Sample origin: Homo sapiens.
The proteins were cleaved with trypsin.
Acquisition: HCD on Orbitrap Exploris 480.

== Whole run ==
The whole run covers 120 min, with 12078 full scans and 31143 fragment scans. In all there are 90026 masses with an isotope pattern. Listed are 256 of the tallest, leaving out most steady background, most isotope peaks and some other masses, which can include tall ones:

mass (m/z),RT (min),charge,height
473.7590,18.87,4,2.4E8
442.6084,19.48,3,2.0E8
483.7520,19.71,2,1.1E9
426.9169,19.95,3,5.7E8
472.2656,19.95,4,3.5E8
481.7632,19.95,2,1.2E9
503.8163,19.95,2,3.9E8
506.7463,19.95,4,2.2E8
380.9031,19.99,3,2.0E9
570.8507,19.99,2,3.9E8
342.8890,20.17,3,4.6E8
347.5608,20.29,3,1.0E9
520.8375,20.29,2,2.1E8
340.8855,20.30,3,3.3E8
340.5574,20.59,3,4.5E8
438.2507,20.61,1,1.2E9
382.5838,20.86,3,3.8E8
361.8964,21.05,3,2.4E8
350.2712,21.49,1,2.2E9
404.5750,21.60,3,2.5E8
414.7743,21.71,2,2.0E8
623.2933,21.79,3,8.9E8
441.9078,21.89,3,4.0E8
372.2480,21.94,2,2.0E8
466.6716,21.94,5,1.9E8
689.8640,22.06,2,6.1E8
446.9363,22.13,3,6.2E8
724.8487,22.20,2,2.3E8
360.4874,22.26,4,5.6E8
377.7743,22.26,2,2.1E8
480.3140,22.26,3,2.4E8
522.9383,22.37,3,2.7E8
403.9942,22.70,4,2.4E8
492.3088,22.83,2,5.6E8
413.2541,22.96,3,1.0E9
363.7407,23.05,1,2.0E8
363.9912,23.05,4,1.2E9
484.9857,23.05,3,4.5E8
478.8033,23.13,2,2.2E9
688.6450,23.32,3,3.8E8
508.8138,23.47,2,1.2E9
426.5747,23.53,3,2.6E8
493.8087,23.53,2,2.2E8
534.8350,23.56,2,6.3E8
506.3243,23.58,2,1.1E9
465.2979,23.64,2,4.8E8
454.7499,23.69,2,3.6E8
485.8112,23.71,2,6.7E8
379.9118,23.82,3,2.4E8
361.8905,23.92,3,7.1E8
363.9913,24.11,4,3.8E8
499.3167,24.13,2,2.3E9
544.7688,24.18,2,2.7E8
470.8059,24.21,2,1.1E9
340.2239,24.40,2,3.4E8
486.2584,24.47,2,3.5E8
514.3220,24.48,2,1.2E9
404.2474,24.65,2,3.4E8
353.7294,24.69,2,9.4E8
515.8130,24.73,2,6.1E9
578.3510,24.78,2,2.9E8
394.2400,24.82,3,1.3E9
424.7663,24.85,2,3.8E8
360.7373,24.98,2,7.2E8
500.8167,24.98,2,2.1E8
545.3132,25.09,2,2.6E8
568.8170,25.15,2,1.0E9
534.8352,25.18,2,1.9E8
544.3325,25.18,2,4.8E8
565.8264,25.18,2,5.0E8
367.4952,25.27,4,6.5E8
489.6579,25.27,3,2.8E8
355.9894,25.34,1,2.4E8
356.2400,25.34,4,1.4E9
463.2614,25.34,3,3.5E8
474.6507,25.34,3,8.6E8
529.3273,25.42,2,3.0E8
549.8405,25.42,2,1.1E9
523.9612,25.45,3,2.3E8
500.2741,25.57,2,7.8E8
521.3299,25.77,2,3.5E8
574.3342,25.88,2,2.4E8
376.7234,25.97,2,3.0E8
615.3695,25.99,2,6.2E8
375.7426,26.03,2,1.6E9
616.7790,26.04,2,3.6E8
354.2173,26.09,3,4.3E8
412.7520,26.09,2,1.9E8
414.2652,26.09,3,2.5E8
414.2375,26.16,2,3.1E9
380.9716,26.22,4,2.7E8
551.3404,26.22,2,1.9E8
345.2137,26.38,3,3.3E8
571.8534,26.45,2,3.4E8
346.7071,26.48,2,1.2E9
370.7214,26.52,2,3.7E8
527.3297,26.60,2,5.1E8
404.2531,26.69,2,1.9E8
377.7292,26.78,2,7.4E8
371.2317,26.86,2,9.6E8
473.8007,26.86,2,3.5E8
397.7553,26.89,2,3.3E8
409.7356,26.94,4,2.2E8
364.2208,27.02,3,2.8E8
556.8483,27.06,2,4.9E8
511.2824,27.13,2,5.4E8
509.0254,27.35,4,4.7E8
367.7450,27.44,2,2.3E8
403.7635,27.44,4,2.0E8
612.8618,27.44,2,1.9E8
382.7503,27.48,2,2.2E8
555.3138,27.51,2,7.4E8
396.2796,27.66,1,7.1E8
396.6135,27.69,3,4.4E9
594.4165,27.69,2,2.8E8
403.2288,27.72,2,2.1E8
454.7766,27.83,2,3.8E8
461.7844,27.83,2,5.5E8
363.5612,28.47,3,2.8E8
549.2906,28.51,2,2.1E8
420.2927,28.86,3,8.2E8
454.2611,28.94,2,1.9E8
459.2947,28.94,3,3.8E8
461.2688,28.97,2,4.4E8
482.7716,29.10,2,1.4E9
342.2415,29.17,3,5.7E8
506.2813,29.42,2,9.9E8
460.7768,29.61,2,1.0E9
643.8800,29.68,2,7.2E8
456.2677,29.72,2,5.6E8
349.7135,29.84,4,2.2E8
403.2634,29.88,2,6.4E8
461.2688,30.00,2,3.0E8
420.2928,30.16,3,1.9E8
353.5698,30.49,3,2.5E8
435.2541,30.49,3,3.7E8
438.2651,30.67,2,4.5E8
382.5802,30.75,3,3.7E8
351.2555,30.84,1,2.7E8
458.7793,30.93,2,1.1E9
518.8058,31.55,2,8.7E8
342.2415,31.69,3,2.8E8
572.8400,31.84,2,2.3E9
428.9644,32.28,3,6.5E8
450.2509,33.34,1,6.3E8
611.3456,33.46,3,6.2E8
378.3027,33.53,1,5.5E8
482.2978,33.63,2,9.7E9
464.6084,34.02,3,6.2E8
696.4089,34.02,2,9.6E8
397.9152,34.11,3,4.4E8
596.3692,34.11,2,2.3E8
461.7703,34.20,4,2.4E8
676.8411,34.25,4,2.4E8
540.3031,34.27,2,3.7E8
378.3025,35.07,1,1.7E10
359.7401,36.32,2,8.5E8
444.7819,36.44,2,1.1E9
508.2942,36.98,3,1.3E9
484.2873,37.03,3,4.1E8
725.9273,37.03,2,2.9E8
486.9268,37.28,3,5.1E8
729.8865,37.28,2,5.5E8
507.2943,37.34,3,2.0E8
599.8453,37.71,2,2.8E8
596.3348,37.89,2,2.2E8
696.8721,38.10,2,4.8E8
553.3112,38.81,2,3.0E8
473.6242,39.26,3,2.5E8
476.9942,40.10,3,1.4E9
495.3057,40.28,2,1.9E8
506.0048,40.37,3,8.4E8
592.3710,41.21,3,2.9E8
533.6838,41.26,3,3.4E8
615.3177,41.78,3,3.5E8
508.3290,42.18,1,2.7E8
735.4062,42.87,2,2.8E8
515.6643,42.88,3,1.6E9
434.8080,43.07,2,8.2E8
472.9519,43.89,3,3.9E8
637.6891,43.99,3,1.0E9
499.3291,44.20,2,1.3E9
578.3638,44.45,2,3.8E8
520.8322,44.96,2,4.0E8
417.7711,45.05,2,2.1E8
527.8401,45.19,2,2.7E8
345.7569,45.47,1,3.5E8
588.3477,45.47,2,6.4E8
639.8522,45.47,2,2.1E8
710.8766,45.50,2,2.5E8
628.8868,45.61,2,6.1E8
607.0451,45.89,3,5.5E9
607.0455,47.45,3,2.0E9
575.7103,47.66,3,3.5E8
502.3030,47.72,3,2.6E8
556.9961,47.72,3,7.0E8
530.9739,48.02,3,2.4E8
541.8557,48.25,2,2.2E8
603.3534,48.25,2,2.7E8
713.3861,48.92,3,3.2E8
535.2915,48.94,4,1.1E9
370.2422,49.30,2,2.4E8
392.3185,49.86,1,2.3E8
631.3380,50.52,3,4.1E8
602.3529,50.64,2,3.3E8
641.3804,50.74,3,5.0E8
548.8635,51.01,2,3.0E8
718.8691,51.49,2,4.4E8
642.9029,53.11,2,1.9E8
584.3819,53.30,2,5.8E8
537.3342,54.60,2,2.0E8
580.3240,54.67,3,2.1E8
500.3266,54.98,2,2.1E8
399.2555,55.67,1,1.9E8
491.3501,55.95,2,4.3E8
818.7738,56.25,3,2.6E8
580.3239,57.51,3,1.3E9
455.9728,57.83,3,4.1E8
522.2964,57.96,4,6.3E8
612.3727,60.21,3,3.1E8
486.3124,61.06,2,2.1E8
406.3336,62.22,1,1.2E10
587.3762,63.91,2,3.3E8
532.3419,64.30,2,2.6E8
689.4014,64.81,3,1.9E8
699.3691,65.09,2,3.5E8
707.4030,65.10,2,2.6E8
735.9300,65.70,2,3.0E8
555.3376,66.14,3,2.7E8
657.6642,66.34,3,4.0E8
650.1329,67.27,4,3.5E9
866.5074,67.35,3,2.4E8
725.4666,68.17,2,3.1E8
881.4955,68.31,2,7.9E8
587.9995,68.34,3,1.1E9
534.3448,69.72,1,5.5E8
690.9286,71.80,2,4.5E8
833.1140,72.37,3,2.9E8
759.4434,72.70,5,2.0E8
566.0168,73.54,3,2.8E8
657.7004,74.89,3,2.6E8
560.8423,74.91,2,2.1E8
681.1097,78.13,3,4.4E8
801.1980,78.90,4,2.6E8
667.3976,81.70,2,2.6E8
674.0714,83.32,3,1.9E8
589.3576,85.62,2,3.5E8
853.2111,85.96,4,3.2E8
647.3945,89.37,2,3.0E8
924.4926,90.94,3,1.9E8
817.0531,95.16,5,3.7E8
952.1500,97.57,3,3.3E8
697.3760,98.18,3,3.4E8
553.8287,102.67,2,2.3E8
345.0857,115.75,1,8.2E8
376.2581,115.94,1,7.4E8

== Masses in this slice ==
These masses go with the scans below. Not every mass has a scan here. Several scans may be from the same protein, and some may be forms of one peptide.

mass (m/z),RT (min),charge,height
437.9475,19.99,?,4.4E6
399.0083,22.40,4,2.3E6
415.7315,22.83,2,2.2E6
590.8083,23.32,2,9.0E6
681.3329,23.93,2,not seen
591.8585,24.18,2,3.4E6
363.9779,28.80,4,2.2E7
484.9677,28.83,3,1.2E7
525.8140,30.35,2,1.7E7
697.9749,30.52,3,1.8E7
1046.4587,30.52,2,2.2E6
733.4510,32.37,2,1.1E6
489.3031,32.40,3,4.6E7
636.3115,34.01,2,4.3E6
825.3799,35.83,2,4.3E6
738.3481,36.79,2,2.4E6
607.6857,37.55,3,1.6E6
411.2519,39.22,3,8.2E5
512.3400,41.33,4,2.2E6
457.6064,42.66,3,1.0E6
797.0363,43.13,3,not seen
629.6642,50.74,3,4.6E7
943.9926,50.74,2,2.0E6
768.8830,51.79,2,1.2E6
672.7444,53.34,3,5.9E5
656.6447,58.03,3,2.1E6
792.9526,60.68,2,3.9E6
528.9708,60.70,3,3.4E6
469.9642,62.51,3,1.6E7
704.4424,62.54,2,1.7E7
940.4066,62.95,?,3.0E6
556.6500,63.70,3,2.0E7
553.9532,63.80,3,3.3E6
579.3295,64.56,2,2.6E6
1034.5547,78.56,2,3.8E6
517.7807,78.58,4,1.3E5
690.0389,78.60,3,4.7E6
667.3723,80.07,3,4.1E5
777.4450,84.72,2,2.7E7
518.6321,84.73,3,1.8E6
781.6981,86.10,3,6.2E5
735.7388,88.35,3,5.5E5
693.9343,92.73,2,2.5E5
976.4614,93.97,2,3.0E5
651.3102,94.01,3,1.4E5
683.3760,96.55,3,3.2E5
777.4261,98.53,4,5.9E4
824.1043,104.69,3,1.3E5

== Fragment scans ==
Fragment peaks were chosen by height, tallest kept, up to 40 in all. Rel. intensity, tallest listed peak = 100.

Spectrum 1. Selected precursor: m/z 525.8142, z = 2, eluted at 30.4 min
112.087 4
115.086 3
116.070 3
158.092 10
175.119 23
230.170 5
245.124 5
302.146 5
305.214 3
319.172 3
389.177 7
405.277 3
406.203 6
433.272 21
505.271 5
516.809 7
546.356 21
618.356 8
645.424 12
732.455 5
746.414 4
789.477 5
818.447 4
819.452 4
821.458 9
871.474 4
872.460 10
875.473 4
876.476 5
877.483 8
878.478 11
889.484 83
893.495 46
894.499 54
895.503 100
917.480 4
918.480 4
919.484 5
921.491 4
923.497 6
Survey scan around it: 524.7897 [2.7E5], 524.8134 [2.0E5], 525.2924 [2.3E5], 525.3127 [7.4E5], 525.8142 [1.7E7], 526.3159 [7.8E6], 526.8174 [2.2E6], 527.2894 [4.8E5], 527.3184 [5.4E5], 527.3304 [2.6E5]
Fragment matches: 175.119 is y1, 319.172 is y3, 406.203 is y4, 505.271 is y5, 618.356 is y6, 433.272 is b1, 546.356 is b2, 645.424 is b3, 732.455 is b4, 789.477 is b5, 158.092 is y1-NH3, 245.124 is y2-NH3, 302.146 is y3-NH3, 389.177 is y4-NH3, 405.277 is a1, 516.809 is precursor-H2O²⁺, 112.087 is imm. R-NH3, 305.214 is whole tag
Top candidate: (+304.21)-QIVSGSR
Match confidence: 0.65
Close rivals: (+304.21)-QLVSGSR, 0.30

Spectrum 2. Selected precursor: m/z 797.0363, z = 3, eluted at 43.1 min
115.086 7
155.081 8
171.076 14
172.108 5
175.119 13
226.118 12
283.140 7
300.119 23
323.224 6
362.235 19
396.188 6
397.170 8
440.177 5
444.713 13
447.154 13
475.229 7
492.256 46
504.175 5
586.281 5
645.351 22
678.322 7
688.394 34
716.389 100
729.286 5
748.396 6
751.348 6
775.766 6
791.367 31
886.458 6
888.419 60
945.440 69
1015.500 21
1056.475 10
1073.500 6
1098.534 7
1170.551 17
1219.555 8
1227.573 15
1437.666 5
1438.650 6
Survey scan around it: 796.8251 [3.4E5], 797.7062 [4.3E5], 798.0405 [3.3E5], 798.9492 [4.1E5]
Fragment matches: 175.119 is y1, 492.256 is y4, 678.322 is y6, 791.367 is y7, 396.188 is y7²⁺, 888.419 is y8, 444.713 is y8²⁺, 945.440 is y9, 1073.500 is y10, 1170.551 is y11, 1227.573 is y12, 362.235 is b1, 645.351 is b4, 716.389 is b5, 886.458 is b7, 1015.500 is b8, 1219.555 is b10, 475.229 is y4-NH3, 1056.475 is y10-NH3, 1098.534 is b9-CH4SO, 688.394 is a5, 155.081 is int. GP, 171.076 is int. P(+15.99)G, 226.118 is int. PQ, 283.140 is int. GPQ, 300.119 is int. P(+15.99)GE, 397.170 is int. PP(+15.99)GE, 447.154 is int. P(+15.99)GEM(+15.99), 504.175 is int. P(+15.99)GEM(+15.99)G
Top candidate: (+304.21)-GP(+15.99)P(+15.99)GAP(+15.99)GEM(+15.99)GPQGPP(+15.99)GEP(+15.99)GFR
Match confidence: 0.75
Close rivals: other, 0.25

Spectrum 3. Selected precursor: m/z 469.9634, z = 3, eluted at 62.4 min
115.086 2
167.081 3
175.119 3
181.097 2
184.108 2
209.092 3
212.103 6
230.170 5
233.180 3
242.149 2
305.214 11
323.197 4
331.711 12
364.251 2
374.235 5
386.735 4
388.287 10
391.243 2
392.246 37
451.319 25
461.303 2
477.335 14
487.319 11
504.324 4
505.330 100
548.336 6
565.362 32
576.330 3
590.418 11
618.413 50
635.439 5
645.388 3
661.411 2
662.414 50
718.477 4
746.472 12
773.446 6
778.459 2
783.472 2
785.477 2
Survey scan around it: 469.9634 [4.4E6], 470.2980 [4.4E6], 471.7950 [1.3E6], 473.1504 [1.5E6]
Fragment matches: 451.319 is y1, 565.362 is y2, 662.414 is y3, 331.711 is y3²⁺, 392.246 is b1, 505.330 is b2, 618.413 is b3, 746.472 is b4, 548.336 is y2-NH3, 645.388 is y3-NH3, 323.197 is y3-NH3²⁺, 773.446 is y4-NH3, 487.319 is b2-H2O, 364.251 is a1, 477.335 is a2, 590.418 is a3, 718.477 is a4, 184.108 is int. PN-CO, 212.103 is int. PN, 242.149 is int. LQ, 305.214 is whole tag
Top candidate: (+304.21)-SLLQPNK(+304.21)
Match confidence: 0.99

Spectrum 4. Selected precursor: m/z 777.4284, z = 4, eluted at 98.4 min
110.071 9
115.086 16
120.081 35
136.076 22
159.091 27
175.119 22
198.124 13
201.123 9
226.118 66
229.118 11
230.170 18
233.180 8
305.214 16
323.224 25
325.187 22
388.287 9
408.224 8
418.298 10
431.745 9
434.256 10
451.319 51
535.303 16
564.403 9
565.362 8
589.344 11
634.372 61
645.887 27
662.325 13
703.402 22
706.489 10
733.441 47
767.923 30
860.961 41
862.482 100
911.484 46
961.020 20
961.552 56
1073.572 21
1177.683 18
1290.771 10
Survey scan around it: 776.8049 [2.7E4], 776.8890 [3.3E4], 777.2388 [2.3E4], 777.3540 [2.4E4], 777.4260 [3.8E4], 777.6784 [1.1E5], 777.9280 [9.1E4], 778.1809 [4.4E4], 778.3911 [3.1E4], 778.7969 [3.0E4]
Fragment matches: 175.119 is y1, 706.489 is y3, 1177.683 is y8, 589.344 is y8²⁺, 1290.771 is y9, 645.887 is y9²⁺, 703.402 is y10²⁺, 767.923 is y11²⁺, 860.961 is y12²⁺, 911.484 is y13²⁺, 961.020 is y14²⁺, 1073.572 is y16²⁺, 434.256 is b1, 535.303 is b2, 634.372 is b3, 733.441 is b4, 862.482 is b5, 961.552 is b6, 198.124 is int. PQ-CO, 201.123 is int. TV, 226.118 is int. PQ, 229.118 is int. VE, 325.187 is int. VPQ, 159.091 is imm. W, 305.214 is whole tag
Top candidate: (+304.21)-ETVVEVPQVTWEDIGGLEDVK(+304.21)R
Match confidence: 0.99

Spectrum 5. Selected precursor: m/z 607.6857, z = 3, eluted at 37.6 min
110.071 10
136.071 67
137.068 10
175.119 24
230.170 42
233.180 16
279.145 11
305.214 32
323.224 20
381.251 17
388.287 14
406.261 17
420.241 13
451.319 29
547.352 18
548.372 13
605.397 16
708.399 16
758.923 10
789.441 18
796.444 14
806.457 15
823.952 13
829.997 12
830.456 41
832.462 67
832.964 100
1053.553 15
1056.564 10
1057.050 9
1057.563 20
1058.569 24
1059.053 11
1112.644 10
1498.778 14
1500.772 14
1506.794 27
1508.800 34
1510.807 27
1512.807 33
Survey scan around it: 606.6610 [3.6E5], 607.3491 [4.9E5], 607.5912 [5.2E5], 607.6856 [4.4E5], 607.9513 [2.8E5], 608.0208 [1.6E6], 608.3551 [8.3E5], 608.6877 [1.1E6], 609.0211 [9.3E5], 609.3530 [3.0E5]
Fragment matches: 451.319 is y1, 548.372 is y2, 605.397 is y3, 381.251 is y4²⁺, 708.399 is y12²⁺, 406.261 is b1, 789.441 is b6, 305.214 is whole tag
Top candidate: (+304.21)-TGPTGAVGDRGPK(+304.21)
Match confidence: 0.90

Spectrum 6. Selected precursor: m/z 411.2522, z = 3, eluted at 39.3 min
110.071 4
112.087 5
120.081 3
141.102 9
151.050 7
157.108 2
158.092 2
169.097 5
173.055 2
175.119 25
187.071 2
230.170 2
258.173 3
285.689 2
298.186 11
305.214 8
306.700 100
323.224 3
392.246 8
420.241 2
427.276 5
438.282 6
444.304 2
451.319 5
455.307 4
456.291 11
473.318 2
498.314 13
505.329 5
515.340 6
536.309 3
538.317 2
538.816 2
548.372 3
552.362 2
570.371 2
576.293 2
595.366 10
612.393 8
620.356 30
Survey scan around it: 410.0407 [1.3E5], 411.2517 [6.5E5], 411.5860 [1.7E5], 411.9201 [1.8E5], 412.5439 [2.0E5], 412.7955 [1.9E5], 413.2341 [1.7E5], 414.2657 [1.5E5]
Fragment matches: 175.119 is y1, 444.304 is y3, 515.340 is y4, 258.173 is y4²⁺, 612.393 is y5, 306.700 is y5²⁺, 392.246 is b1, 505.329 is b2, 620.356 is b3, 157.108 is y1-H2O, 158.092 is y1-NH3, 427.276 is y3-NH3, 498.314 is y4-NH3, 595.366 is y5-NH3, 298.186 is y5-NH3²⁺, 141.102 is int. PA-CO, 169.097 is int. PA, 438.282 is int. PALR, 112.087 is imm. R-NH3, 305.214 is whole tag
Top candidate: (+304.21)-SIDPALRR
Match confidence: 0.98

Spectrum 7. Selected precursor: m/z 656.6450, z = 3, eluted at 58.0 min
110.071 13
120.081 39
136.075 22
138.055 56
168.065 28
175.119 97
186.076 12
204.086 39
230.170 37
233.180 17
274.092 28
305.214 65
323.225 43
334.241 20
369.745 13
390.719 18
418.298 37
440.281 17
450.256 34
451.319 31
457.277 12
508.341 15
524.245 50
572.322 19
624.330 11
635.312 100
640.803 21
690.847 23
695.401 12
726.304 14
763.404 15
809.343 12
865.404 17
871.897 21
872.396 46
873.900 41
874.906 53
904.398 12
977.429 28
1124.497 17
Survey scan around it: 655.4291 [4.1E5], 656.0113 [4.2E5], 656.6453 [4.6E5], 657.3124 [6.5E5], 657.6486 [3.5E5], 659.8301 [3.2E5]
Fragment matches: 175.119 is y1, 524.245 is y4, 726.304 is y6, 624.330 is b3, 390.719 is b4²⁺, 809.343 is y7-CH4SO, 977.429 is y9-CH4SO, 1124.497 is y10-CH4SO, 763.404 is b4-NH3, 635.312 is precursor-CH4SO³⁺, 120.081 is imm. F, 136.075 is imm. Y, 305.214 is whole tag
Top candidate: (+304.21)-FGDRFPAM(+15.99)SDAYDR
Match confidence: 0.80
Close rivals: other, 0.20

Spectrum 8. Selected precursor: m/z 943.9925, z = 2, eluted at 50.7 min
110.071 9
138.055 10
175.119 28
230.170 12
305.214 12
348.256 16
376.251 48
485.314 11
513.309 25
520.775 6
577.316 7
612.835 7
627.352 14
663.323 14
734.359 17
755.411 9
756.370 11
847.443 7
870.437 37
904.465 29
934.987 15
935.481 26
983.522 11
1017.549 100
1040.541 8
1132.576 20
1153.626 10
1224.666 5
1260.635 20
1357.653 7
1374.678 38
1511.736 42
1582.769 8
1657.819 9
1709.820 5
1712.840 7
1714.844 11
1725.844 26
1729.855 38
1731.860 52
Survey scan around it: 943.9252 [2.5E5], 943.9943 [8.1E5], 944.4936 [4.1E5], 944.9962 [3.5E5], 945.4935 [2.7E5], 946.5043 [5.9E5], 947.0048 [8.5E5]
Fragment matches: 175.119 is y1, 663.323 is y6, 734.359 is y7, 847.443 is y8, 904.465 is y9, 1017.549 is y10, 1132.576 is y11, 1260.635 is y12, 1374.678 is y13, 1511.736 is y14, 756.370 is y14²⁺, 376.251 is b1, 513.309 is b2, 627.352 is b3, 755.411 is b4, 870.437 is b5, 983.522 is b6, 1040.541 is b7, 520.775 is b7²⁺, 1153.626 is b8, 577.316 is b8²⁺, 1224.666 is b9, 612.835 is b9²⁺, 1357.653 is y13-NH3, 348.256 is a1, 485.314 is a2, 934.987 is precursor-H2O²⁺, 935.481 is precursor-NH3²⁺, 110.071 is imm. H, 305.214 is whole tag
Top candidate: (+304.21)-AHNQDLGLAGSC(+57.02)LAR
Match confidence: 0.99

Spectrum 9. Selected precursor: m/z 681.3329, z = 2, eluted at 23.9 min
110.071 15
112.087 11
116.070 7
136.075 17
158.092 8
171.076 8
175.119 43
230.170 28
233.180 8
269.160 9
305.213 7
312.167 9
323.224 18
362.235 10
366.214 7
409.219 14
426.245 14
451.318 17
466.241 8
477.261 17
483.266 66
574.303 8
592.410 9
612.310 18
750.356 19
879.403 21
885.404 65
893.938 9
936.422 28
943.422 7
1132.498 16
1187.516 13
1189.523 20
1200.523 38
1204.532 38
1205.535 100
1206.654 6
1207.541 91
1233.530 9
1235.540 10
Fragment matches: 175.119 is y1, 426.245 is y4, 483.266 is y5, 612.310 is y6, 885.404 is y9, 362.235 is b1, 477.261 is b2, 750.356 is b5, 879.403 is b6, 936.422 is b7, 158.092 is y1-NH3, 312.167 is y3-NH3, 409.219 is y4-NH3, 466.241 is y5-NH3, 112.087 is imm. R-NH3, 305.213 is whole tag
Top candidate: (+304.21)-GDSGEEGPPGR
Match confidence: 0.99

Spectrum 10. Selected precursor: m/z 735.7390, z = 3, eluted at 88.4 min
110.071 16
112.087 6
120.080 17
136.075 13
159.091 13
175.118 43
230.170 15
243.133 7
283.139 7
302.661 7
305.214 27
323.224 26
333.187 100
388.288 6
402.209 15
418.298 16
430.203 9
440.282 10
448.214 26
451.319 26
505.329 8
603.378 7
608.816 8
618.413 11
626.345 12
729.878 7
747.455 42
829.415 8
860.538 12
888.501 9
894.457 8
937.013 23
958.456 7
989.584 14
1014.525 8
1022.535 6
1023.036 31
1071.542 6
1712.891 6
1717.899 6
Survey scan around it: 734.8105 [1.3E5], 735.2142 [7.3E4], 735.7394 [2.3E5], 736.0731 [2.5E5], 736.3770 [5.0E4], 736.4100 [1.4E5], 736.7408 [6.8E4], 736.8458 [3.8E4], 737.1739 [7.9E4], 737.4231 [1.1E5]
Fragment matches: 175.118 is y1, 333.187 is y3, 448.214 is y4, 302.661 is y5²⁺, 608.816 is y10²⁺, 729.878 is y12²⁺, 894.457 is y15²⁺, 418.298 is b1, 505.329 is b2, 618.413 is b3, 747.455 is b4, 860.538 is b5, 989.584 is b6, 937.013 is b13²⁺, 430.203 is y4-H2O, 829.415 is y7-NH3, 958.456 is y8-NH3, 1071.542 is y9-NH3, 243.133 is int. LE, 112.087 is imm. R-NH3, 305.214 is whole tag
Top candidate: (+304.21)-LSLEIEQLELQ(+0.98)RDSAR
Match confidence: 0.98

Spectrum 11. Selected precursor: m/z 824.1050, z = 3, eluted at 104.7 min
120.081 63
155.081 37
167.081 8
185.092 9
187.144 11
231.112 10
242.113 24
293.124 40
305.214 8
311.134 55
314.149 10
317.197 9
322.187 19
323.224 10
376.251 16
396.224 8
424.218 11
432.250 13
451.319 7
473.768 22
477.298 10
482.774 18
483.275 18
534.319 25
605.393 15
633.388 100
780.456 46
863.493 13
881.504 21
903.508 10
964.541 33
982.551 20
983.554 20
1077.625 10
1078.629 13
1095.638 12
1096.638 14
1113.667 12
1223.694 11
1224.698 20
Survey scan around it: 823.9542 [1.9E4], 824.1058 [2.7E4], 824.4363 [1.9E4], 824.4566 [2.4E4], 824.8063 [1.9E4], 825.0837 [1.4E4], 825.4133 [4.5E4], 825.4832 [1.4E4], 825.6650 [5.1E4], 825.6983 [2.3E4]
Fragment matches: no assignments
Top candidate: unknown

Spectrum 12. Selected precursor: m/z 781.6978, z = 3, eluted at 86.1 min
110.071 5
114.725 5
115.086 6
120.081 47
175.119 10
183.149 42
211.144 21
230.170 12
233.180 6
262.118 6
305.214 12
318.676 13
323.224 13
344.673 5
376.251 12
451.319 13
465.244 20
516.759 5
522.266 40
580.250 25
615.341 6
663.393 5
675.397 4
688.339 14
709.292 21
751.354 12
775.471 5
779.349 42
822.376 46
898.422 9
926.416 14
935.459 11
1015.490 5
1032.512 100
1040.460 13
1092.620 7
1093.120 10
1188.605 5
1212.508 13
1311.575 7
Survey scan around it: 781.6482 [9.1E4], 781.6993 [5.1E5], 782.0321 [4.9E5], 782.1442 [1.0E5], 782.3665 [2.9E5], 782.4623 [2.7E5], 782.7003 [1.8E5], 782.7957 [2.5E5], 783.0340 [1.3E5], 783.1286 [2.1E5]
Fragment matches: 175.119 is y1, 262.118 is y4²⁺, 580.250 is y5, 709.292 is y6, 822.376 is y7, 935.459 is y8, 1032.512 is y9, 516.759 is y9²⁺, 1188.605 is y11, 465.244 is b1, 522.266 is b2, 779.349 is b4, 926.416 is b5, 1040.460 is b6, 1212.508 is b8, 1311.575 is b9, 1015.490 is y9-NH3, 751.354 is a4, 898.422 is a5, 183.149 is int. PI-CO, 211.144 is int. PI, 120.081 is imm. F, 305.214 is whole tag
Top candidate: (+304.21)-C(+57.02)GPC(+57.02)FNN(+0.98)GVPILEGTSC(+57.02)R
Match confidence: 0.98

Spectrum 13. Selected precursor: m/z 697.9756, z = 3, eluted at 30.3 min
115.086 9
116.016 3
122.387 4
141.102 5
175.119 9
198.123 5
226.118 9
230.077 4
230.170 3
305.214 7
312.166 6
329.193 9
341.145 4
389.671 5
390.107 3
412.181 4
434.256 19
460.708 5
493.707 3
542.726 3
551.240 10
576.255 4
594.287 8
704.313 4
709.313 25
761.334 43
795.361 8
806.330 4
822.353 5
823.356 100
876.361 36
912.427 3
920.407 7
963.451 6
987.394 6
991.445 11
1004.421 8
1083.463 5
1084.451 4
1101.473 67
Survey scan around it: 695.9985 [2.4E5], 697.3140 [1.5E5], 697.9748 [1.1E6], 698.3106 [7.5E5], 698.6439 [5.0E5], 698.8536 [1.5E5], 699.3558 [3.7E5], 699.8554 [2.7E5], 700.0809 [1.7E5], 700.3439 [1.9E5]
Fragment matches: 175.119 is y1, 329.193 is y3, 576.255 is y5, 704.313 is y7, 761.334 is y8, 876.361 is y9, 1004.421 is y10, 1101.473 is y11, 551.240 is y11²⁺, 434.256 is b1, 594.287 is b2, 709.313 is b3, 823.356 is b4, 920.407 is b5, 991.445 is b6, 312.166 is y3-NH3, 987.394 is y10-NH3, 493.707 is y10-H2O²⁺, 1083.463 is y11-H2O, 1084.451 is y11-NH3, 542.726 is y11-NH3²⁺, 806.330 is b4-NH3, 795.361 is a4, 963.451 is a6, 198.123 is int. PQ-CO, 226.118 is int. PQ, 230.077 is int. DN, 341.145 is int. PQN(+0.98), 390.107 is int. C(+57.02)DN, 412.181 is int. APQN(+0.98), 305.214 is whole tag
Top candidate: (+304.21)-EC(+57.02)DNPAPQN(+0.98)GGASC(+57.02)PGR
Match confidence: 0.99

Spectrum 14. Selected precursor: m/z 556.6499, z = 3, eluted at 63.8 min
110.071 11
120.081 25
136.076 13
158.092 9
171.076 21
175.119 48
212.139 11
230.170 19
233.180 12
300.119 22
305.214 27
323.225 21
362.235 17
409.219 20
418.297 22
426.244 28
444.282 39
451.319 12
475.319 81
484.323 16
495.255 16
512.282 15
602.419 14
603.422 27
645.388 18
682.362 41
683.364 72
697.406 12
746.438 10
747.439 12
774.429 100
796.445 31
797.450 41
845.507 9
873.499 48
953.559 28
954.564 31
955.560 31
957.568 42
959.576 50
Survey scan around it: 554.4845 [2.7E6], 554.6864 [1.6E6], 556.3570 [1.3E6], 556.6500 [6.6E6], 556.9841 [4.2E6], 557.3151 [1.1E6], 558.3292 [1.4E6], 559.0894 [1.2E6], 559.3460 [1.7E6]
Fragment matches: 175.119 is y1, 426.244 is y4, 682.362 is y7, 512.282 is y10²⁺, 362.235 is b1, 475.319 is b2, 645.388 is b4, 774.429 is b5, 873.499 is b6, 158.092 is y1-NH3, 409.219 is y4-NH3, 746.438 is a5, 845.507 is a6, 300.119 is int. P(+15.99)GE, 305.214 is whole tag
Top candidate: (+304.21)-GLP(+15.99)GEVLGAQPGPR
Match confidence: 0.75
Close rivals: other, 0.25

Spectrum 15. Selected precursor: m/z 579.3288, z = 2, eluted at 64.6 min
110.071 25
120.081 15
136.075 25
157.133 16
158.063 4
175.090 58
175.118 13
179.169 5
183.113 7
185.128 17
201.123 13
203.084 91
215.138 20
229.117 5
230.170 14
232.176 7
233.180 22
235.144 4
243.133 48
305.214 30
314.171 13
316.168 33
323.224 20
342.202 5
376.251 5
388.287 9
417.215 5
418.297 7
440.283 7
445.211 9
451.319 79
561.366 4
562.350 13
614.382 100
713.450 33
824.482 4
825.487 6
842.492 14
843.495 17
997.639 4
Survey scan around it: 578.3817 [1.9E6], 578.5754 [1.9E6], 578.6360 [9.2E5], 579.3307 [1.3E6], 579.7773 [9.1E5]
Fragment matches: 451.319 is y1, 614.382 is y2, 713.450 is y3, 842.492 is y4, 203.084 is b2, 316.168 is b3, 445.211 is b4, 824.482 is y4-H2O, 175.090 is a2, 417.215 is a4, 157.133 is int. AL-CO, 185.128 is int. AL, 201.123 is int. EV-CO, 215.138 is int. LE-CO, 229.117 is int. EV, 243.133 is int. LE, 314.171 is int. ALE, 342.202 is int. LEV, 136.075 is imm. Y, 305.214 is whole tag
Top candidate: MALEVYK(+304.21)
Match confidence: 0.99

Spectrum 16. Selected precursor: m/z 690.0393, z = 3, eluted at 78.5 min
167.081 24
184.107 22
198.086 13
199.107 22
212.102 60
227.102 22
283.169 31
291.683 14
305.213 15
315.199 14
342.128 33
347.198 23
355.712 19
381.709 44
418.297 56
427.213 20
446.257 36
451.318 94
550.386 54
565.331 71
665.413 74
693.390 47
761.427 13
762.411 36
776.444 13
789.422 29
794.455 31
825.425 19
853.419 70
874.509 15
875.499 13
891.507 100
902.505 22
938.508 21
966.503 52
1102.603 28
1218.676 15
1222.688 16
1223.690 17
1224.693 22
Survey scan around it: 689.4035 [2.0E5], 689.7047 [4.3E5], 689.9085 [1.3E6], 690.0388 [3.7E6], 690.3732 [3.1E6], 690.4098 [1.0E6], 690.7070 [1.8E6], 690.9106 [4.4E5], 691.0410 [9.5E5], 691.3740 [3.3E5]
Fragment matches: 451.318 is y1, 550.386 is y2, 665.413 is y3, 794.455 is y4, 891.507 is y5, 446.257 is y5²⁺, 1102.603 is y7, 418.297 is b1, 565.331 is b2, 693.390 is b3, 853.419 is b4, 966.503 is b5, 776.444 is y4-H2O, 789.422 is b4-CH4SO, 902.505 is b5-CH4SO, 825.425 is a4, 938.508 is a5, 184.107 is int. PN-CO, 199.107 is int. PE-CO, 212.102 is int. PN, 227.102 is int. PE, 342.128 is int. PED, 305.213 is whole tag
Top candidate: (+304.21)-LM(+15.99)QC(+57.02)LPNPEDVK(+304.21)
Match confidence: 0.99

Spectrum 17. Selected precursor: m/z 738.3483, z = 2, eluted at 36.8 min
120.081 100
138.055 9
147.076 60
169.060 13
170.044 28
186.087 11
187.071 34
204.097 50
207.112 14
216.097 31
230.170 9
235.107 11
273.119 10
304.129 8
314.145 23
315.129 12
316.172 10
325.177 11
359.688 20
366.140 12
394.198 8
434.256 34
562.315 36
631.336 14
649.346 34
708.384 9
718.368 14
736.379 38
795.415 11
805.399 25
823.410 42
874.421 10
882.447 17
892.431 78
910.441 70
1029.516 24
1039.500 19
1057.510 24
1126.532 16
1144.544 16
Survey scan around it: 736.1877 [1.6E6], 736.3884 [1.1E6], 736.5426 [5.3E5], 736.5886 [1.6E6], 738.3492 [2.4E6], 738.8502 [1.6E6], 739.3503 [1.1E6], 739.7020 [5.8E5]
Fragment matches: 147.076 is y1, 204.097 is y2, 434.256 is b1, 562.315 is b2, 649.346 is b3, 736.379 is b4, 823.410 is b5, 910.441 is b6, 1057.510 is b7, 1144.544 is b8, 186.087 is y2-H2O, 187.071 is y2-NH3, 314.145 is y3-H2O, 315.129 is y3-NH3, 631.336 is b3-H2O, 718.368 is b4-H2O, 805.399 is b5-H2O, 892.431 is b6-H2O, 1039.500 is b7-H2O, 1126.532 is b8-H2O, 708.384 is a4, 795.415 is a5, 882.447 is a6, 1029.516 is a7, 207.112 is int. SF-CO, 216.097 is int. QS, 235.107 is int. SF, 273.119 is int. SQG, 120.081 is imm. F
Top candidate: (+304.21)-EQSSSSFSQGQ
Match confidence: 0.99

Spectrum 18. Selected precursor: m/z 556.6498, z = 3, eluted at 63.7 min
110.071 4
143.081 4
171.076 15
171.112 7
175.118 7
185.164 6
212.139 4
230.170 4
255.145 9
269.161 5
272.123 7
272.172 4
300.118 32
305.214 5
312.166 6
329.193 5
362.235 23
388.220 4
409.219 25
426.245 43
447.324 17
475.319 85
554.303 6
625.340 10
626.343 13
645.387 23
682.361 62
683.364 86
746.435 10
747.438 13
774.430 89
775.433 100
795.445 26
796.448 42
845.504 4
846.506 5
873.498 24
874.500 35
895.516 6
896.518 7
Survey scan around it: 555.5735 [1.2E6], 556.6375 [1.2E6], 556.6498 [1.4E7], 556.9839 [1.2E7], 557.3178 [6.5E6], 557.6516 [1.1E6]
Fragment matches: 175.118 is y1, 272.172 is y2, 329.193 is y3, 426.245 is y4, 554.303 is y5, 625.340 is y6, 682.361 is y7, 795.445 is y8, 362.235 is b1, 475.319 is b2, 645.387 is b4, 774.430 is b5, 873.498 is b6, 255.145 is y2-NH3, 312.166 is y3-NH3, 409.219 is y4-NH3, 447.324 is a2, 746.435 is a5, 845.504 is a6, 143.081 is int. P(+15.99)G-CO, 171.076 is int. P(+15.99)G, 171.112 is int. LG, 300.118 is int. P(+15.99)GE, 305.214 is whole tag
Top candidate: (+304.21)-GLP(+15.99)GEVLGAQPGPR
Match confidence: 0.75
Close rivals: other, 0.25

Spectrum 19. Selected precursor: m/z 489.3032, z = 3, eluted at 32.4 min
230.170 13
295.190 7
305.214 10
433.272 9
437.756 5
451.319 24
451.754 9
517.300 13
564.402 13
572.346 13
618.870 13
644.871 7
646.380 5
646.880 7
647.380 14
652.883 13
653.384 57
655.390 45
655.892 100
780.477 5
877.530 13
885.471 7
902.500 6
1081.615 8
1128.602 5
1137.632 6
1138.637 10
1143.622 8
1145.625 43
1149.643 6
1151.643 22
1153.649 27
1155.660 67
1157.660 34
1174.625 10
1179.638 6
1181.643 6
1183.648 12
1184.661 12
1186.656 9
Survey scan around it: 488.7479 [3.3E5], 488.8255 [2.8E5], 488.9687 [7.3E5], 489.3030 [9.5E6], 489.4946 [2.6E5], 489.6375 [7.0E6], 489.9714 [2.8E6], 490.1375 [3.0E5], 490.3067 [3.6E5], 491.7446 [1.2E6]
Fragment matches: 451.319 is y1, 564.402 is y2, 780.477 is y4, 877.530 is y5, 433.272 is b1, 295.190 is b2²⁺, 902.500 is b5, 451.754 is b5²⁺, 572.346 is b2-NH3, 885.471 is b5-NH3, 305.214 is whole tag
Top candidate: (+304.21)-QRPSEIK(+304.21)
Match confidence: 0.98

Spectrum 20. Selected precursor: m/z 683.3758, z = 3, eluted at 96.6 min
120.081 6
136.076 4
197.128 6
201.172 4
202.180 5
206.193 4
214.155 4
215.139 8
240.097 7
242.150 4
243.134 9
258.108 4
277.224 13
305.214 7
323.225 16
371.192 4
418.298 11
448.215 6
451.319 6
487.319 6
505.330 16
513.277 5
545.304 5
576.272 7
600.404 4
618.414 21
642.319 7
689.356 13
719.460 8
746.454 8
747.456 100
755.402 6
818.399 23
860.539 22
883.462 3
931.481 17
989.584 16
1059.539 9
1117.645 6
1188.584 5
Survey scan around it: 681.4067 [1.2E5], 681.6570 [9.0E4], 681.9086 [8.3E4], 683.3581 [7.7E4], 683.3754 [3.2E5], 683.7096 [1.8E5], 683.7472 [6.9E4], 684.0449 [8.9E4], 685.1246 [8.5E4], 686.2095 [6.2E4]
Relative to scan 10, the neutral mass is about 157.09 Da lighter. Shared peaks include that scan's b1, b2, b3, b4, b5 and b6.
Fragment matches: 448.215 is y4, 576.272 is y5, 689.356 is y6, 818.399 is y7, 931.481 is y8, 1059.539 is y9, 1188.584 is y10, 418.298 is b1, 505.330 is b2, 618.414 is b3, 747.456 is b4, 860.539 is b5, 989.584 is b6, 1117.645 is b7, 487.319 is b2-H2O, 600.404 is b3-H2O, 719.460 is a4, 214.155 is int. QL-CO, 215.139 is int. LE-CO, 240.097 is int. EQ-H2O, 242.150 is int. QL, 243.134 is int. LE, 258.108 is int. EQ, 371.192 is int. IEQ, 513.277 is int. LQRD, 305.214 is whole tag
Top candidate: (+304.21)-LSLEIEQLELQRDSA
Match confidence: 0.99

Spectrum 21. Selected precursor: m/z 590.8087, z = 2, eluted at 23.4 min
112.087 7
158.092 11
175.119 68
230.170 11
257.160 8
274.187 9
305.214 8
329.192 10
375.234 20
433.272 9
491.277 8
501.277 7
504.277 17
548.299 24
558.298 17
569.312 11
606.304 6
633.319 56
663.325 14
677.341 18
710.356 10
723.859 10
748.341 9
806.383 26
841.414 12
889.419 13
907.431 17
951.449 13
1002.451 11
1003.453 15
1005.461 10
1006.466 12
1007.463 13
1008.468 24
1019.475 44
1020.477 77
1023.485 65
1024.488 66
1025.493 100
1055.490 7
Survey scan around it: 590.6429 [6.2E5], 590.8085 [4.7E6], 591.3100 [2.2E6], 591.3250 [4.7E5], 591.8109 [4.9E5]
Fragment matches: 175.119 is y1, 274.187 is y2, 375.234 is y3, 504.277 is y4, 633.319 is y5, 748.341 is y6, 433.272 is b1, 548.299 is b2, 677.341 is b3, 806.383 is b4, 907.431 is b5, 158.092 is y1-NH3, 257.160 is y2-NH3, 889.419 is b5-H2O, 112.087 is imm. R-NH3, 305.214 is whole tag
Top candidate: (+304.21)-QDEETVR
Match confidence: 0.99

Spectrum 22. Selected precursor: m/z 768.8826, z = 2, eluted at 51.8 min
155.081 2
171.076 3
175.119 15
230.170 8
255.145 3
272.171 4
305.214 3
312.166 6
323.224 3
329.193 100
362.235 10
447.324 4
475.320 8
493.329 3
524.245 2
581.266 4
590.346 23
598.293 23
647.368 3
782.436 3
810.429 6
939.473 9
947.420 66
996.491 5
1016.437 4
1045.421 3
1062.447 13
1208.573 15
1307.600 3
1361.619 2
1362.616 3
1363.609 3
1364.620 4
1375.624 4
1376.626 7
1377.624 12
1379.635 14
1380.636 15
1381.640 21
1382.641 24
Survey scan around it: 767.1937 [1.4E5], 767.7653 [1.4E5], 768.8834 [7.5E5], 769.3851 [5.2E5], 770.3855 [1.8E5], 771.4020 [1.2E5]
Fragment matches: 175.119 is y1, 272.171 is y2, 329.193 is y3, 598.293 is y6, 947.420 is y9, 1062.447 is y10, 362.235 is b1, 475.320 is b2, 590.346 is b3, 647.368 is b4, 810.429 is b5, 939.473 is b6, 996.491 is b7, 1208.573 is b9, 255.145 is y2-NH3, 312.166 is y3-NH3, 524.245 is y5-NH3, 581.266 is y6-NH3, 1045.421 is y10-NH3, 447.324 is a2, 782.436 is a5, 155.081 is int. GP, 305.214 is whole tag
Top candidate: (+304.21)-GLDGYQ(+0.98)GPDGPR
Match confidence: 0.99

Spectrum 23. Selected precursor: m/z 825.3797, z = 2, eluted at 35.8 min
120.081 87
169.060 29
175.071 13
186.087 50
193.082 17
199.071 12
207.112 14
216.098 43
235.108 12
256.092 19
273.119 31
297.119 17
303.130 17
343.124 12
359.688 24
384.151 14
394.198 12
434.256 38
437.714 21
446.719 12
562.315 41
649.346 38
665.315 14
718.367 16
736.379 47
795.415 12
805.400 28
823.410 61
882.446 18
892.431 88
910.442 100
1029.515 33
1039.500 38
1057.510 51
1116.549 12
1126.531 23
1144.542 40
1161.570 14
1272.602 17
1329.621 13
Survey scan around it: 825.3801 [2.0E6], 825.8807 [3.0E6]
Compared with scan 17, the neutral mass is about 174.06 Da heavier. Shared peaks include that scan's b1, b2, b3, b4, b5, b6, b7 and b8.
Fragment matches: 193.082 is y2, 434.256 is b1, 562.315 is b2, 649.346 is b3, 736.379 is b4, 823.410 is b5, 910.442 is b6, 1057.510 is b7, 1144.542 is b8, 1272.602 is b9, 1329.621 is b10, 175.071 is y2-H2O, 303.130 is y3-H2O, 718.367 is b4-H2O, 805.400 is b5-H2O, 892.431 is b6-H2O, 1039.500 is b7-H2O, 1126.531 is b8-H2O, 795.415 is a5, 882.446 is a6, 1029.515 is a7, 1116.549 is a8, 186.087 is int. QG, 207.112 is int. SF-CO, 216.098 is int. QS, 235.108 is int. SF, 273.119 is int. SQG, 120.081 is imm. F
Top candidate: (+304.21)-EQSSSSFSQGQSS
Match confidence: 0.99

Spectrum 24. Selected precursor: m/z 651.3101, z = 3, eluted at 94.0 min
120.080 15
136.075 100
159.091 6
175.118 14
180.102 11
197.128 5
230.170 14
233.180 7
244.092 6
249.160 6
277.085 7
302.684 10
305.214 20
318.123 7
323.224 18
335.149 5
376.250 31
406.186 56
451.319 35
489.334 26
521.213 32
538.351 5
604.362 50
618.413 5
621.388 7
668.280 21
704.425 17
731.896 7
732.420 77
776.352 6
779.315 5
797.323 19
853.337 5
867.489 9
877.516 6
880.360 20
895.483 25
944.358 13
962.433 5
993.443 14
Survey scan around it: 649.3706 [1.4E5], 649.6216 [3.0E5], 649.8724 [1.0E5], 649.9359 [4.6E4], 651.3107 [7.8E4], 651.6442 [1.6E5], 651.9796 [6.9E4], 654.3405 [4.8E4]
Fragment matches: 175.118 is y1, 335.149 is y2, 406.186 is y3, 521.213 is y4, 668.280 is y5, 797.323 is y6, 944.358 is y7, 376.250 is b1, 489.334 is b2, 604.362 is b3, 732.420 is b4, 895.483 is b5, 318.123 is y2-NH3, 779.315 is y6-H2O, 880.360 is y7-CH4SO, 993.443 is y8-CH4SO, 704.425 is a4, 867.489 is a5, 244.092 is int. DQ, 277.085 is int. M(+15.99)E, 120.080 is imm. F, 136.075 is imm. Y, 305.214 is whole tag
Top candidate: (+304.21)-ALDQYLM(+15.99)EFN(+0.98)AC(+57.02)R
Match confidence: 0.99

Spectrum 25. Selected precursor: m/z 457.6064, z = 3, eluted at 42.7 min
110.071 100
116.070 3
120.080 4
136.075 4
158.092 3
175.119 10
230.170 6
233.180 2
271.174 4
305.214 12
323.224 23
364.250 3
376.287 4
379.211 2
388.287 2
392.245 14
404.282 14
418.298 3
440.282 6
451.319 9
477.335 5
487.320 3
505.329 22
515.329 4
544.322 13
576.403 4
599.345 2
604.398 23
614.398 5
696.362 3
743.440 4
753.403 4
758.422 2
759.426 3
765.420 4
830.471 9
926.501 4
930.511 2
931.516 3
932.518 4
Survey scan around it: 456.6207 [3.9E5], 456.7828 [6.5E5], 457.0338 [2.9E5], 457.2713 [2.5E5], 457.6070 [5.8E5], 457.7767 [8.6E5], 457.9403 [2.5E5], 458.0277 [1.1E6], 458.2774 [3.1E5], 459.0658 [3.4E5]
Fragment matches: 175.119 is y1, 515.329 is y4, 614.398 is y5, 743.440 is y6, 830.471 is y7, 404.282 is b1, 271.174 is b2²⁺, 379.211 is b4²⁺, 158.092 is y1-NH3, 376.287 is a1, 110.071 is imm. H, 305.214 is whole tag
Top candidate: (+304.21)-VHSEVVQIR
Match confidence: 0.99

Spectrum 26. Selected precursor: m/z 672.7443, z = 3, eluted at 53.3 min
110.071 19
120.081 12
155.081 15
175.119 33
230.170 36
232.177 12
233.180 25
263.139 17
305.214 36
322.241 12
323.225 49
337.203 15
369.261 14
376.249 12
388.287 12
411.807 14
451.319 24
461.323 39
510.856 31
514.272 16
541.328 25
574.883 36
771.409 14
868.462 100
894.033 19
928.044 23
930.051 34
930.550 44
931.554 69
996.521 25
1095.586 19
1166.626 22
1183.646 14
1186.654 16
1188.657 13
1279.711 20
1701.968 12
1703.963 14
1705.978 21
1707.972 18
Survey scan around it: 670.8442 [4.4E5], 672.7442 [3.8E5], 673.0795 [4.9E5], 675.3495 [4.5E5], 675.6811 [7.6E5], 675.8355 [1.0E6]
Fragment matches: 175.119 is y1, 514.272 is y5, 771.409 is y8, 868.462 is y9, 996.521 is y10, 1095.586 is y11, 1166.626 is y12, 1279.711 is y13, 369.261 is b1²⁺, 461.323 is b3²⁺, 510.856 is b4²⁺, 574.883 is b5²⁺, 305.214 is whole tag
Top candidate: (+304.21)-K(+304.21)IAVQPGTVGPQGR
Match confidence: 0.99

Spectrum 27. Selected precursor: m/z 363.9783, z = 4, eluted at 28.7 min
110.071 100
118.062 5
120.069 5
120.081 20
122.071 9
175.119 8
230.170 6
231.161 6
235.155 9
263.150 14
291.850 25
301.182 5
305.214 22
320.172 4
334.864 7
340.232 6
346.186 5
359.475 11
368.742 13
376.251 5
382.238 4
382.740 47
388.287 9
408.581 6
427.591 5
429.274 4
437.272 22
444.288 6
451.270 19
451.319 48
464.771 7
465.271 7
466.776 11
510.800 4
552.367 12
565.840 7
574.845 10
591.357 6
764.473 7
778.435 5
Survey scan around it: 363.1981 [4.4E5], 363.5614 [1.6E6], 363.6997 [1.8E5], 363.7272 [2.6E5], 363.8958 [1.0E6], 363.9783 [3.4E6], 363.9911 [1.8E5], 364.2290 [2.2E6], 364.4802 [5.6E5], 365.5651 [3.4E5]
Fragment matches: 451.319 is y1, 552.367 is y2, 231.161 is b1²⁺, 764.473 is b4, 382.740 is b4²⁺, 451.270 is b5²⁺, 301.182 is b5³⁺, 334.864 is b6³⁺, 591.357 is b2-NH3, 359.475 is precursor-H2O⁴⁺, 110.071 is imm. H, 120.081 is imm. F, 305.214 is whole tag
Top candidate: (+304.21)-RFVGHTK(+304.21)
Match confidence: 0.90

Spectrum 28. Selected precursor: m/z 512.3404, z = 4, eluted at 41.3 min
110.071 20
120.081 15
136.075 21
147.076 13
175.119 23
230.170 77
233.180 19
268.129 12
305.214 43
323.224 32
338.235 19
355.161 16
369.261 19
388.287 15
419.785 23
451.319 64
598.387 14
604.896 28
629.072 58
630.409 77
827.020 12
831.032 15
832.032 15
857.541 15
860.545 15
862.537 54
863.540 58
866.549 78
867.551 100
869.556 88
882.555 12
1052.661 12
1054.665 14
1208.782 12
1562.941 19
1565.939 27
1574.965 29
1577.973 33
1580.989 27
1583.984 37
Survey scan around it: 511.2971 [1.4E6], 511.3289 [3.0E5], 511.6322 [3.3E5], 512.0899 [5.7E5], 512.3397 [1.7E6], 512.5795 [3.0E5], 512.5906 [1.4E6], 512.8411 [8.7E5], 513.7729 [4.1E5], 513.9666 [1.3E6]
Fragment matches: 451.319 is y1, 1208.782 is y5, 604.896 is y5²⁺, 369.261 is b1²⁺, 419.785 is b2²⁺, 305.214 is whole tag
Top candidate: (+304.21)-K(+304.21)TPVEK(+304.21)K(+304.21)
Match confidence: 0.90

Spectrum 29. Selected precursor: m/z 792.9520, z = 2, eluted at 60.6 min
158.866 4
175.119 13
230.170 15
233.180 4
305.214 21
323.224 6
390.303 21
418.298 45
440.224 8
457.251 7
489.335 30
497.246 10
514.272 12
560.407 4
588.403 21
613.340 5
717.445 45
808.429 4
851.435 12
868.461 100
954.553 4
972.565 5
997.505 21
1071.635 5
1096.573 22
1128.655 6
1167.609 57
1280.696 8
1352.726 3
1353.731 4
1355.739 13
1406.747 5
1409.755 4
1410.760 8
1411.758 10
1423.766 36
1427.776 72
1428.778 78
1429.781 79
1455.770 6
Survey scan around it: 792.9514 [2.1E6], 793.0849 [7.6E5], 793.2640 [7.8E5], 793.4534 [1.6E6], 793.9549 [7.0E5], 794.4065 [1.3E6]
Against scan 26, this peptide measures about 431.32 Da lighter. Shared peaks include scan 26's y1, y5 and y9.
Fragment matches: 175.119 is y1, 457.251 is y4, 514.272 is y5, 613.340 is y6, 868.461 is y9, 997.505 is y10, 1096.573 is y11, 1167.609 is y12, 418.298 is b1, 489.335 is b2, 588.403 is b3, 717.445 is b4, 972.565 is b7, 1071.635 is b8, 1128.655 is b9, 440.224 is y4-NH3, 497.246 is y5-NH3, 851.435 is y9-NH3, 954.553 is b7-H2O, 390.303 is a1, 560.407 is a3, 305.214 is whole tag
Top candidate: (+304.21)-IAVQ(+0.98)PGTVGPQGR
Match confidence: 0.99

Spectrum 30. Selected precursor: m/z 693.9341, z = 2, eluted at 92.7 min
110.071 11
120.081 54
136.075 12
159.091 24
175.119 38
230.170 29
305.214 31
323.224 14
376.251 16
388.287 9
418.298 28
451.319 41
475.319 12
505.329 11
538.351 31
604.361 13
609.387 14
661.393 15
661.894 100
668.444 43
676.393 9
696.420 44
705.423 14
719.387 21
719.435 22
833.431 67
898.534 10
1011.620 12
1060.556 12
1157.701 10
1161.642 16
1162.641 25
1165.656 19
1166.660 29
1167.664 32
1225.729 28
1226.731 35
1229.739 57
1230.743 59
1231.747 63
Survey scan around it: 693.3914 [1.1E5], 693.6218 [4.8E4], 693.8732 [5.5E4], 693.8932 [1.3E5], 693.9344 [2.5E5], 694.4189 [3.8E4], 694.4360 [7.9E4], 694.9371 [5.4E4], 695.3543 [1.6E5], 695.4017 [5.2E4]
Fragment matches: 175.119 is y1, 668.444 is y6, 898.534 is y8, 1011.620 is y9, 376.251 is b1, 305.214 is whole tag
Top candidate: (+304.21)-ALTQ(+0.98)PLGLLR
Match confidence: 0.75
Close rivals: other, 0.25

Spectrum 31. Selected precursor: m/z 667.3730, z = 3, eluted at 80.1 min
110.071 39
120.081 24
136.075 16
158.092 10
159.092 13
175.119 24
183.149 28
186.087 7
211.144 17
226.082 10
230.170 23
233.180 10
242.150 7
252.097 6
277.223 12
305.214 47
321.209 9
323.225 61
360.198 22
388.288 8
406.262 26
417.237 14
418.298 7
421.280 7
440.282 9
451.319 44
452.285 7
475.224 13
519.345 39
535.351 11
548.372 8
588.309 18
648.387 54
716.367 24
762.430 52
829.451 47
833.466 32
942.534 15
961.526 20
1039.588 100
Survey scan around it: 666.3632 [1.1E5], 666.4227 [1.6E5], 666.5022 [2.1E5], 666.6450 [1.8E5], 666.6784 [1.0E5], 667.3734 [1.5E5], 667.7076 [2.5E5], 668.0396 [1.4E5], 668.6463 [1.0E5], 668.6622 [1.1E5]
Fragment matches: 175.119 is y1, 360.198 is y3, 475.224 is y4, 588.309 is y5, 716.367 is y6, 829.451 is y7, 942.534 is y8, 1039.588 is y9, 406.262 is b1, 519.345 is b2, 648.387 is b3, 762.430 is b4, 833.466 is b5, 961.526 is b6, 158.092 is y1-NH3, 183.149 is int. PI-CO, 186.087 is int. NA, 211.144 is int. PI, 242.150 is int. LQ, 452.285 is int. QPIL, 305.214 is whole tag
Top candidate: (+304.21)-TIENAQPILQIDNAR
Match confidence: 0.99

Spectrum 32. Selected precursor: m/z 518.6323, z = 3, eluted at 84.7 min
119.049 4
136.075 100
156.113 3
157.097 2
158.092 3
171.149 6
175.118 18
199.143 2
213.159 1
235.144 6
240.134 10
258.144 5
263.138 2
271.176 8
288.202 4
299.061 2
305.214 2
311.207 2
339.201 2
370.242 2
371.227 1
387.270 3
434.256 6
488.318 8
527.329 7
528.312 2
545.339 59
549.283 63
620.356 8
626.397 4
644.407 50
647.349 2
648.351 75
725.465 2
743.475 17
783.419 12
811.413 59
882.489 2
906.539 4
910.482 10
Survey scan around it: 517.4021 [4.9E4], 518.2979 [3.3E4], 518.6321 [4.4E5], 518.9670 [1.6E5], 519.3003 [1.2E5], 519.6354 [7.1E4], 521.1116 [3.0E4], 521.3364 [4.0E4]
Fragment matches: 175.118 is y1, 288.202 is y2, 387.270 is y3, 488.318 is y4, 545.339 is y5, 644.407 is y6, 743.475 is y7, 906.539 is y8, 434.256 is b1, 549.283 is b2, 648.351 is b3, 811.413 is b4, 910.482 is b5, 158.092 is y1-NH3, 271.176 is y2-NH3, 370.242 is y3-NH3, 527.329 is y5-H2O, 528.312 is y5-NH3, 626.397 is y6-H2O, 725.465 is y7-H2O, 620.356 is a3, 783.419 is a4, 882.489 is a5, 157.097 is int. VG, 171.149 is int. VV-CO, 199.143 is int. VV, 213.159 is int. VL, 235.144 is int. VY-CO, 240.134 is int. VGT-H2O, 258.144 is int. VGT, 263.138 is int. VY, 371.227 is int. GTVL, 136.075 is imm. Y, 305.214 is whole tag
Top candidate: (+304.21)-EDVYVVGTVLR
Match confidence: 0.99

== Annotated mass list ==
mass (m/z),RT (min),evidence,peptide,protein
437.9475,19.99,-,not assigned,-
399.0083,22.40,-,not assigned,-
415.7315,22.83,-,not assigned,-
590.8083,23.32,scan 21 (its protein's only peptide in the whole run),(+304.21)-QDEETVR,SWAP70 (rests on one peptide)
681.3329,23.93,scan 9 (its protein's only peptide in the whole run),(+304.21)-GDSGEEGPPGR,C1QTNF2 (rests on one peptide)
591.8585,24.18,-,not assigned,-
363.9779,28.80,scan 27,(+304.21)-RFVGHTK(+304.21),RACK1
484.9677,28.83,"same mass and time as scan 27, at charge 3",(+304.21)-RFVGHTK(+304.21),RACK1
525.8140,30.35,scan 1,(+304.21)-QIVSGSR (I or L uncertain),RACK1 (or a close relative)
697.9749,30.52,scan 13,(+304.21)-EC(+57.02)DNPAPQN(+0.98)GGASC(+57.02)PGR,C8A
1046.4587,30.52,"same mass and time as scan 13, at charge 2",(+304.21)-EC(+57.02)DNPAPQN(+0.98)GGASC(+57.02)PGR,C8A
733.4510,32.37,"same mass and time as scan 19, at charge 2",(+304.21)-QRPSEIK(+304.21),"KRT16 (or a close relative), a contaminant"
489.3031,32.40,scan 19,(+304.21)-QRPSEIK(+304.21),"KRT16 (or a close relative), a contaminant"
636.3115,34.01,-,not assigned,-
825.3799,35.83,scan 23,(+304.21)-EQSSSSFSQGQSS,"KRT16 (or a close relative), a contaminant"
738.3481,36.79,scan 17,(+304.21)-EQSSSSFSQGQ,"KRT16 (or a close relative), a contaminant"
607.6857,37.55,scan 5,(+304.21)-TGPTGAVGDRGPK(+304.21),COL4A2
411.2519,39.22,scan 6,(+304.21)-SIDPALRR,VCP (or a close relative)
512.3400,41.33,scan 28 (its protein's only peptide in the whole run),(+304.21)-K(+304.21)TPVEK(+304.21)K(+304.21),RAP1A (rests on one peptide)
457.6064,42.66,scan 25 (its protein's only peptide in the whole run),(+304.21)-VHSEVVQIR,RAI14 (rests on one peptide)
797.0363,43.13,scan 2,(+304.21)-GP(+15.99)P(+15.99)GAP(+15.99)GEM(+15.99)GPQGPP(+15.99)GEP(+15.99)GFR (uncertain),"COL4A2, if the peptide is right"
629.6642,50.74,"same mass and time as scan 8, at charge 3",(+304.21)-AHNQDLGLAGSC(+57.02)LAR,COL4A2
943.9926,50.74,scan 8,(+304.21)-AHNQDLGLAGSC(+57.02)LAR,COL4A2
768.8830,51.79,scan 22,(+304.21)-GLDGYQ(+0.98)GPDGPR,COL4A2
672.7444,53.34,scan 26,(+304.21)-K(+304.21)IAVQPGTVGPQGR,COL4A2
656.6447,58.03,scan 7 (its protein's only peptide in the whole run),(+304.21)-FGDRFPAM(+15.99)SDAYDR (uncertain),"PNP, if the peptide is right (rests on one peptide)"
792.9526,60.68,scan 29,(+304.21)-IAVQ(+0.98)PGTVGPQGR,COL4A2
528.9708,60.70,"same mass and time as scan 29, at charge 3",(+304.21)-IAVQ(+0.98)PGTVGPQGR,COL4A2
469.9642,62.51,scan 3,(+304.21)-SLLQPNK(+304.21),C8A
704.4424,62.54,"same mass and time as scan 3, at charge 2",(+304.21)-SLLQPNK(+304.21),C8A
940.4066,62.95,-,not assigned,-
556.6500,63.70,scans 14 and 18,(+304.21)-GLP(+15.99)GEVLGAQPGPR (uncertain),"COL4A2, if the peptide is right"
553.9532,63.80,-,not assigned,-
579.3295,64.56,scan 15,MALEVYK(+304.21),C4BPA
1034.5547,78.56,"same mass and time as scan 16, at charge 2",(+304.21)-LM(+15.99)QC(+57.02)LPNPEDVK(+304.21),C4BPA
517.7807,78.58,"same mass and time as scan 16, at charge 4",(+304.21)-LM(+15.99)QC(+57.02)LPNPEDVK(+304.21),C4BPA
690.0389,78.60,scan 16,(+304.21)-LM(+15.99)QC(+57.02)LPNPEDVK(+304.21),C4BPA
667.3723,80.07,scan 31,(+304.21)-TIENAQPILQIDNAR,"KRT16 (or a close relative), a contaminant"
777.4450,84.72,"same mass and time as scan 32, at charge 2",(+304.21)-EDVYVVGTVLR,C4BPA
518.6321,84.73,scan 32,(+304.21)-EDVYVVGTVLR,C4BPA
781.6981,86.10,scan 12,(+304.21)-C(+57.02)GPC(+57.02)FNN(+0.98)GVPILEGTSC(+57.02)R,C8A
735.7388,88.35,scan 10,(+304.21)-LSLEIEQLELQ(+0.98)RDSAR,C4BPA
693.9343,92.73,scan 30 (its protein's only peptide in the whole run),(+304.21)-ALTQ(+0.98)PLGLLR (uncertain),"MYADM, if the peptide is right (rests on one peptide)"
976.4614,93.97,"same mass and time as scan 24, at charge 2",(+304.21)-ALDQYLM(+15.99)EFN(+0.98)AC(+57.02)R,C8A
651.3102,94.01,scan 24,(+304.21)-ALDQYLM(+15.99)EFN(+0.98)AC(+57.02)R,C8A
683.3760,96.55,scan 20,(+304.21)-LSLEIEQLELQRDSA,C4BPA
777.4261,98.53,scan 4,(+304.21)-ETVVEVPQVTWEDIGGLEDVK(+304.21)R,VCP
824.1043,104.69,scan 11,not assigned,-

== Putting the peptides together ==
- Scans 1 and 27: 2 peptides of Small ribosomal subunit protein RACK1 (RACK1, P63244). These scans cover residues 100-106 and 119-125 of its 317 residues. 1 of the peptides could also come from a close relative.
- Scans 3, 12, 13 and 24: 4 peptides of Complement component C8 alpha chain (C8A, P07357). These scans cover residues 62-68, 486-516 and 561-577 of its 584 residues.
- Scans 4 and 6: 2 peptides of Transitional endoplasmic reticulum ATPase (VCP, P55072). These scans cover residues 352-359 and 466-487 of its 806 residues. 1 of the peptides could also come from a close relative.
- Scans 5, 8, 22, 26 and 29: 5 peptides of Collagen alpha-2(IV) chain (COL4A2, P08572). These scans cover residues 323-334, 1358-1370, 1396-1409 and 1526-1540 of its 1712 residues. Scans 2, 14 and 18 may belong here too.
- Scans 10, 15, 16, 20 and 32: 5 peptides of C4b-binding protein alpha chain (C4BPA, P04003). These scans cover residues 319-329 and 555-589 of its 597 residues.
- Scans 17, 19, 23 and 31: 4 peptides of Keratin, type I cytoskeletal 16 (KRT16, P08779), a common contaminant. These scans cover residues 156-162, 182-196 and 461-473 of its 473 residues.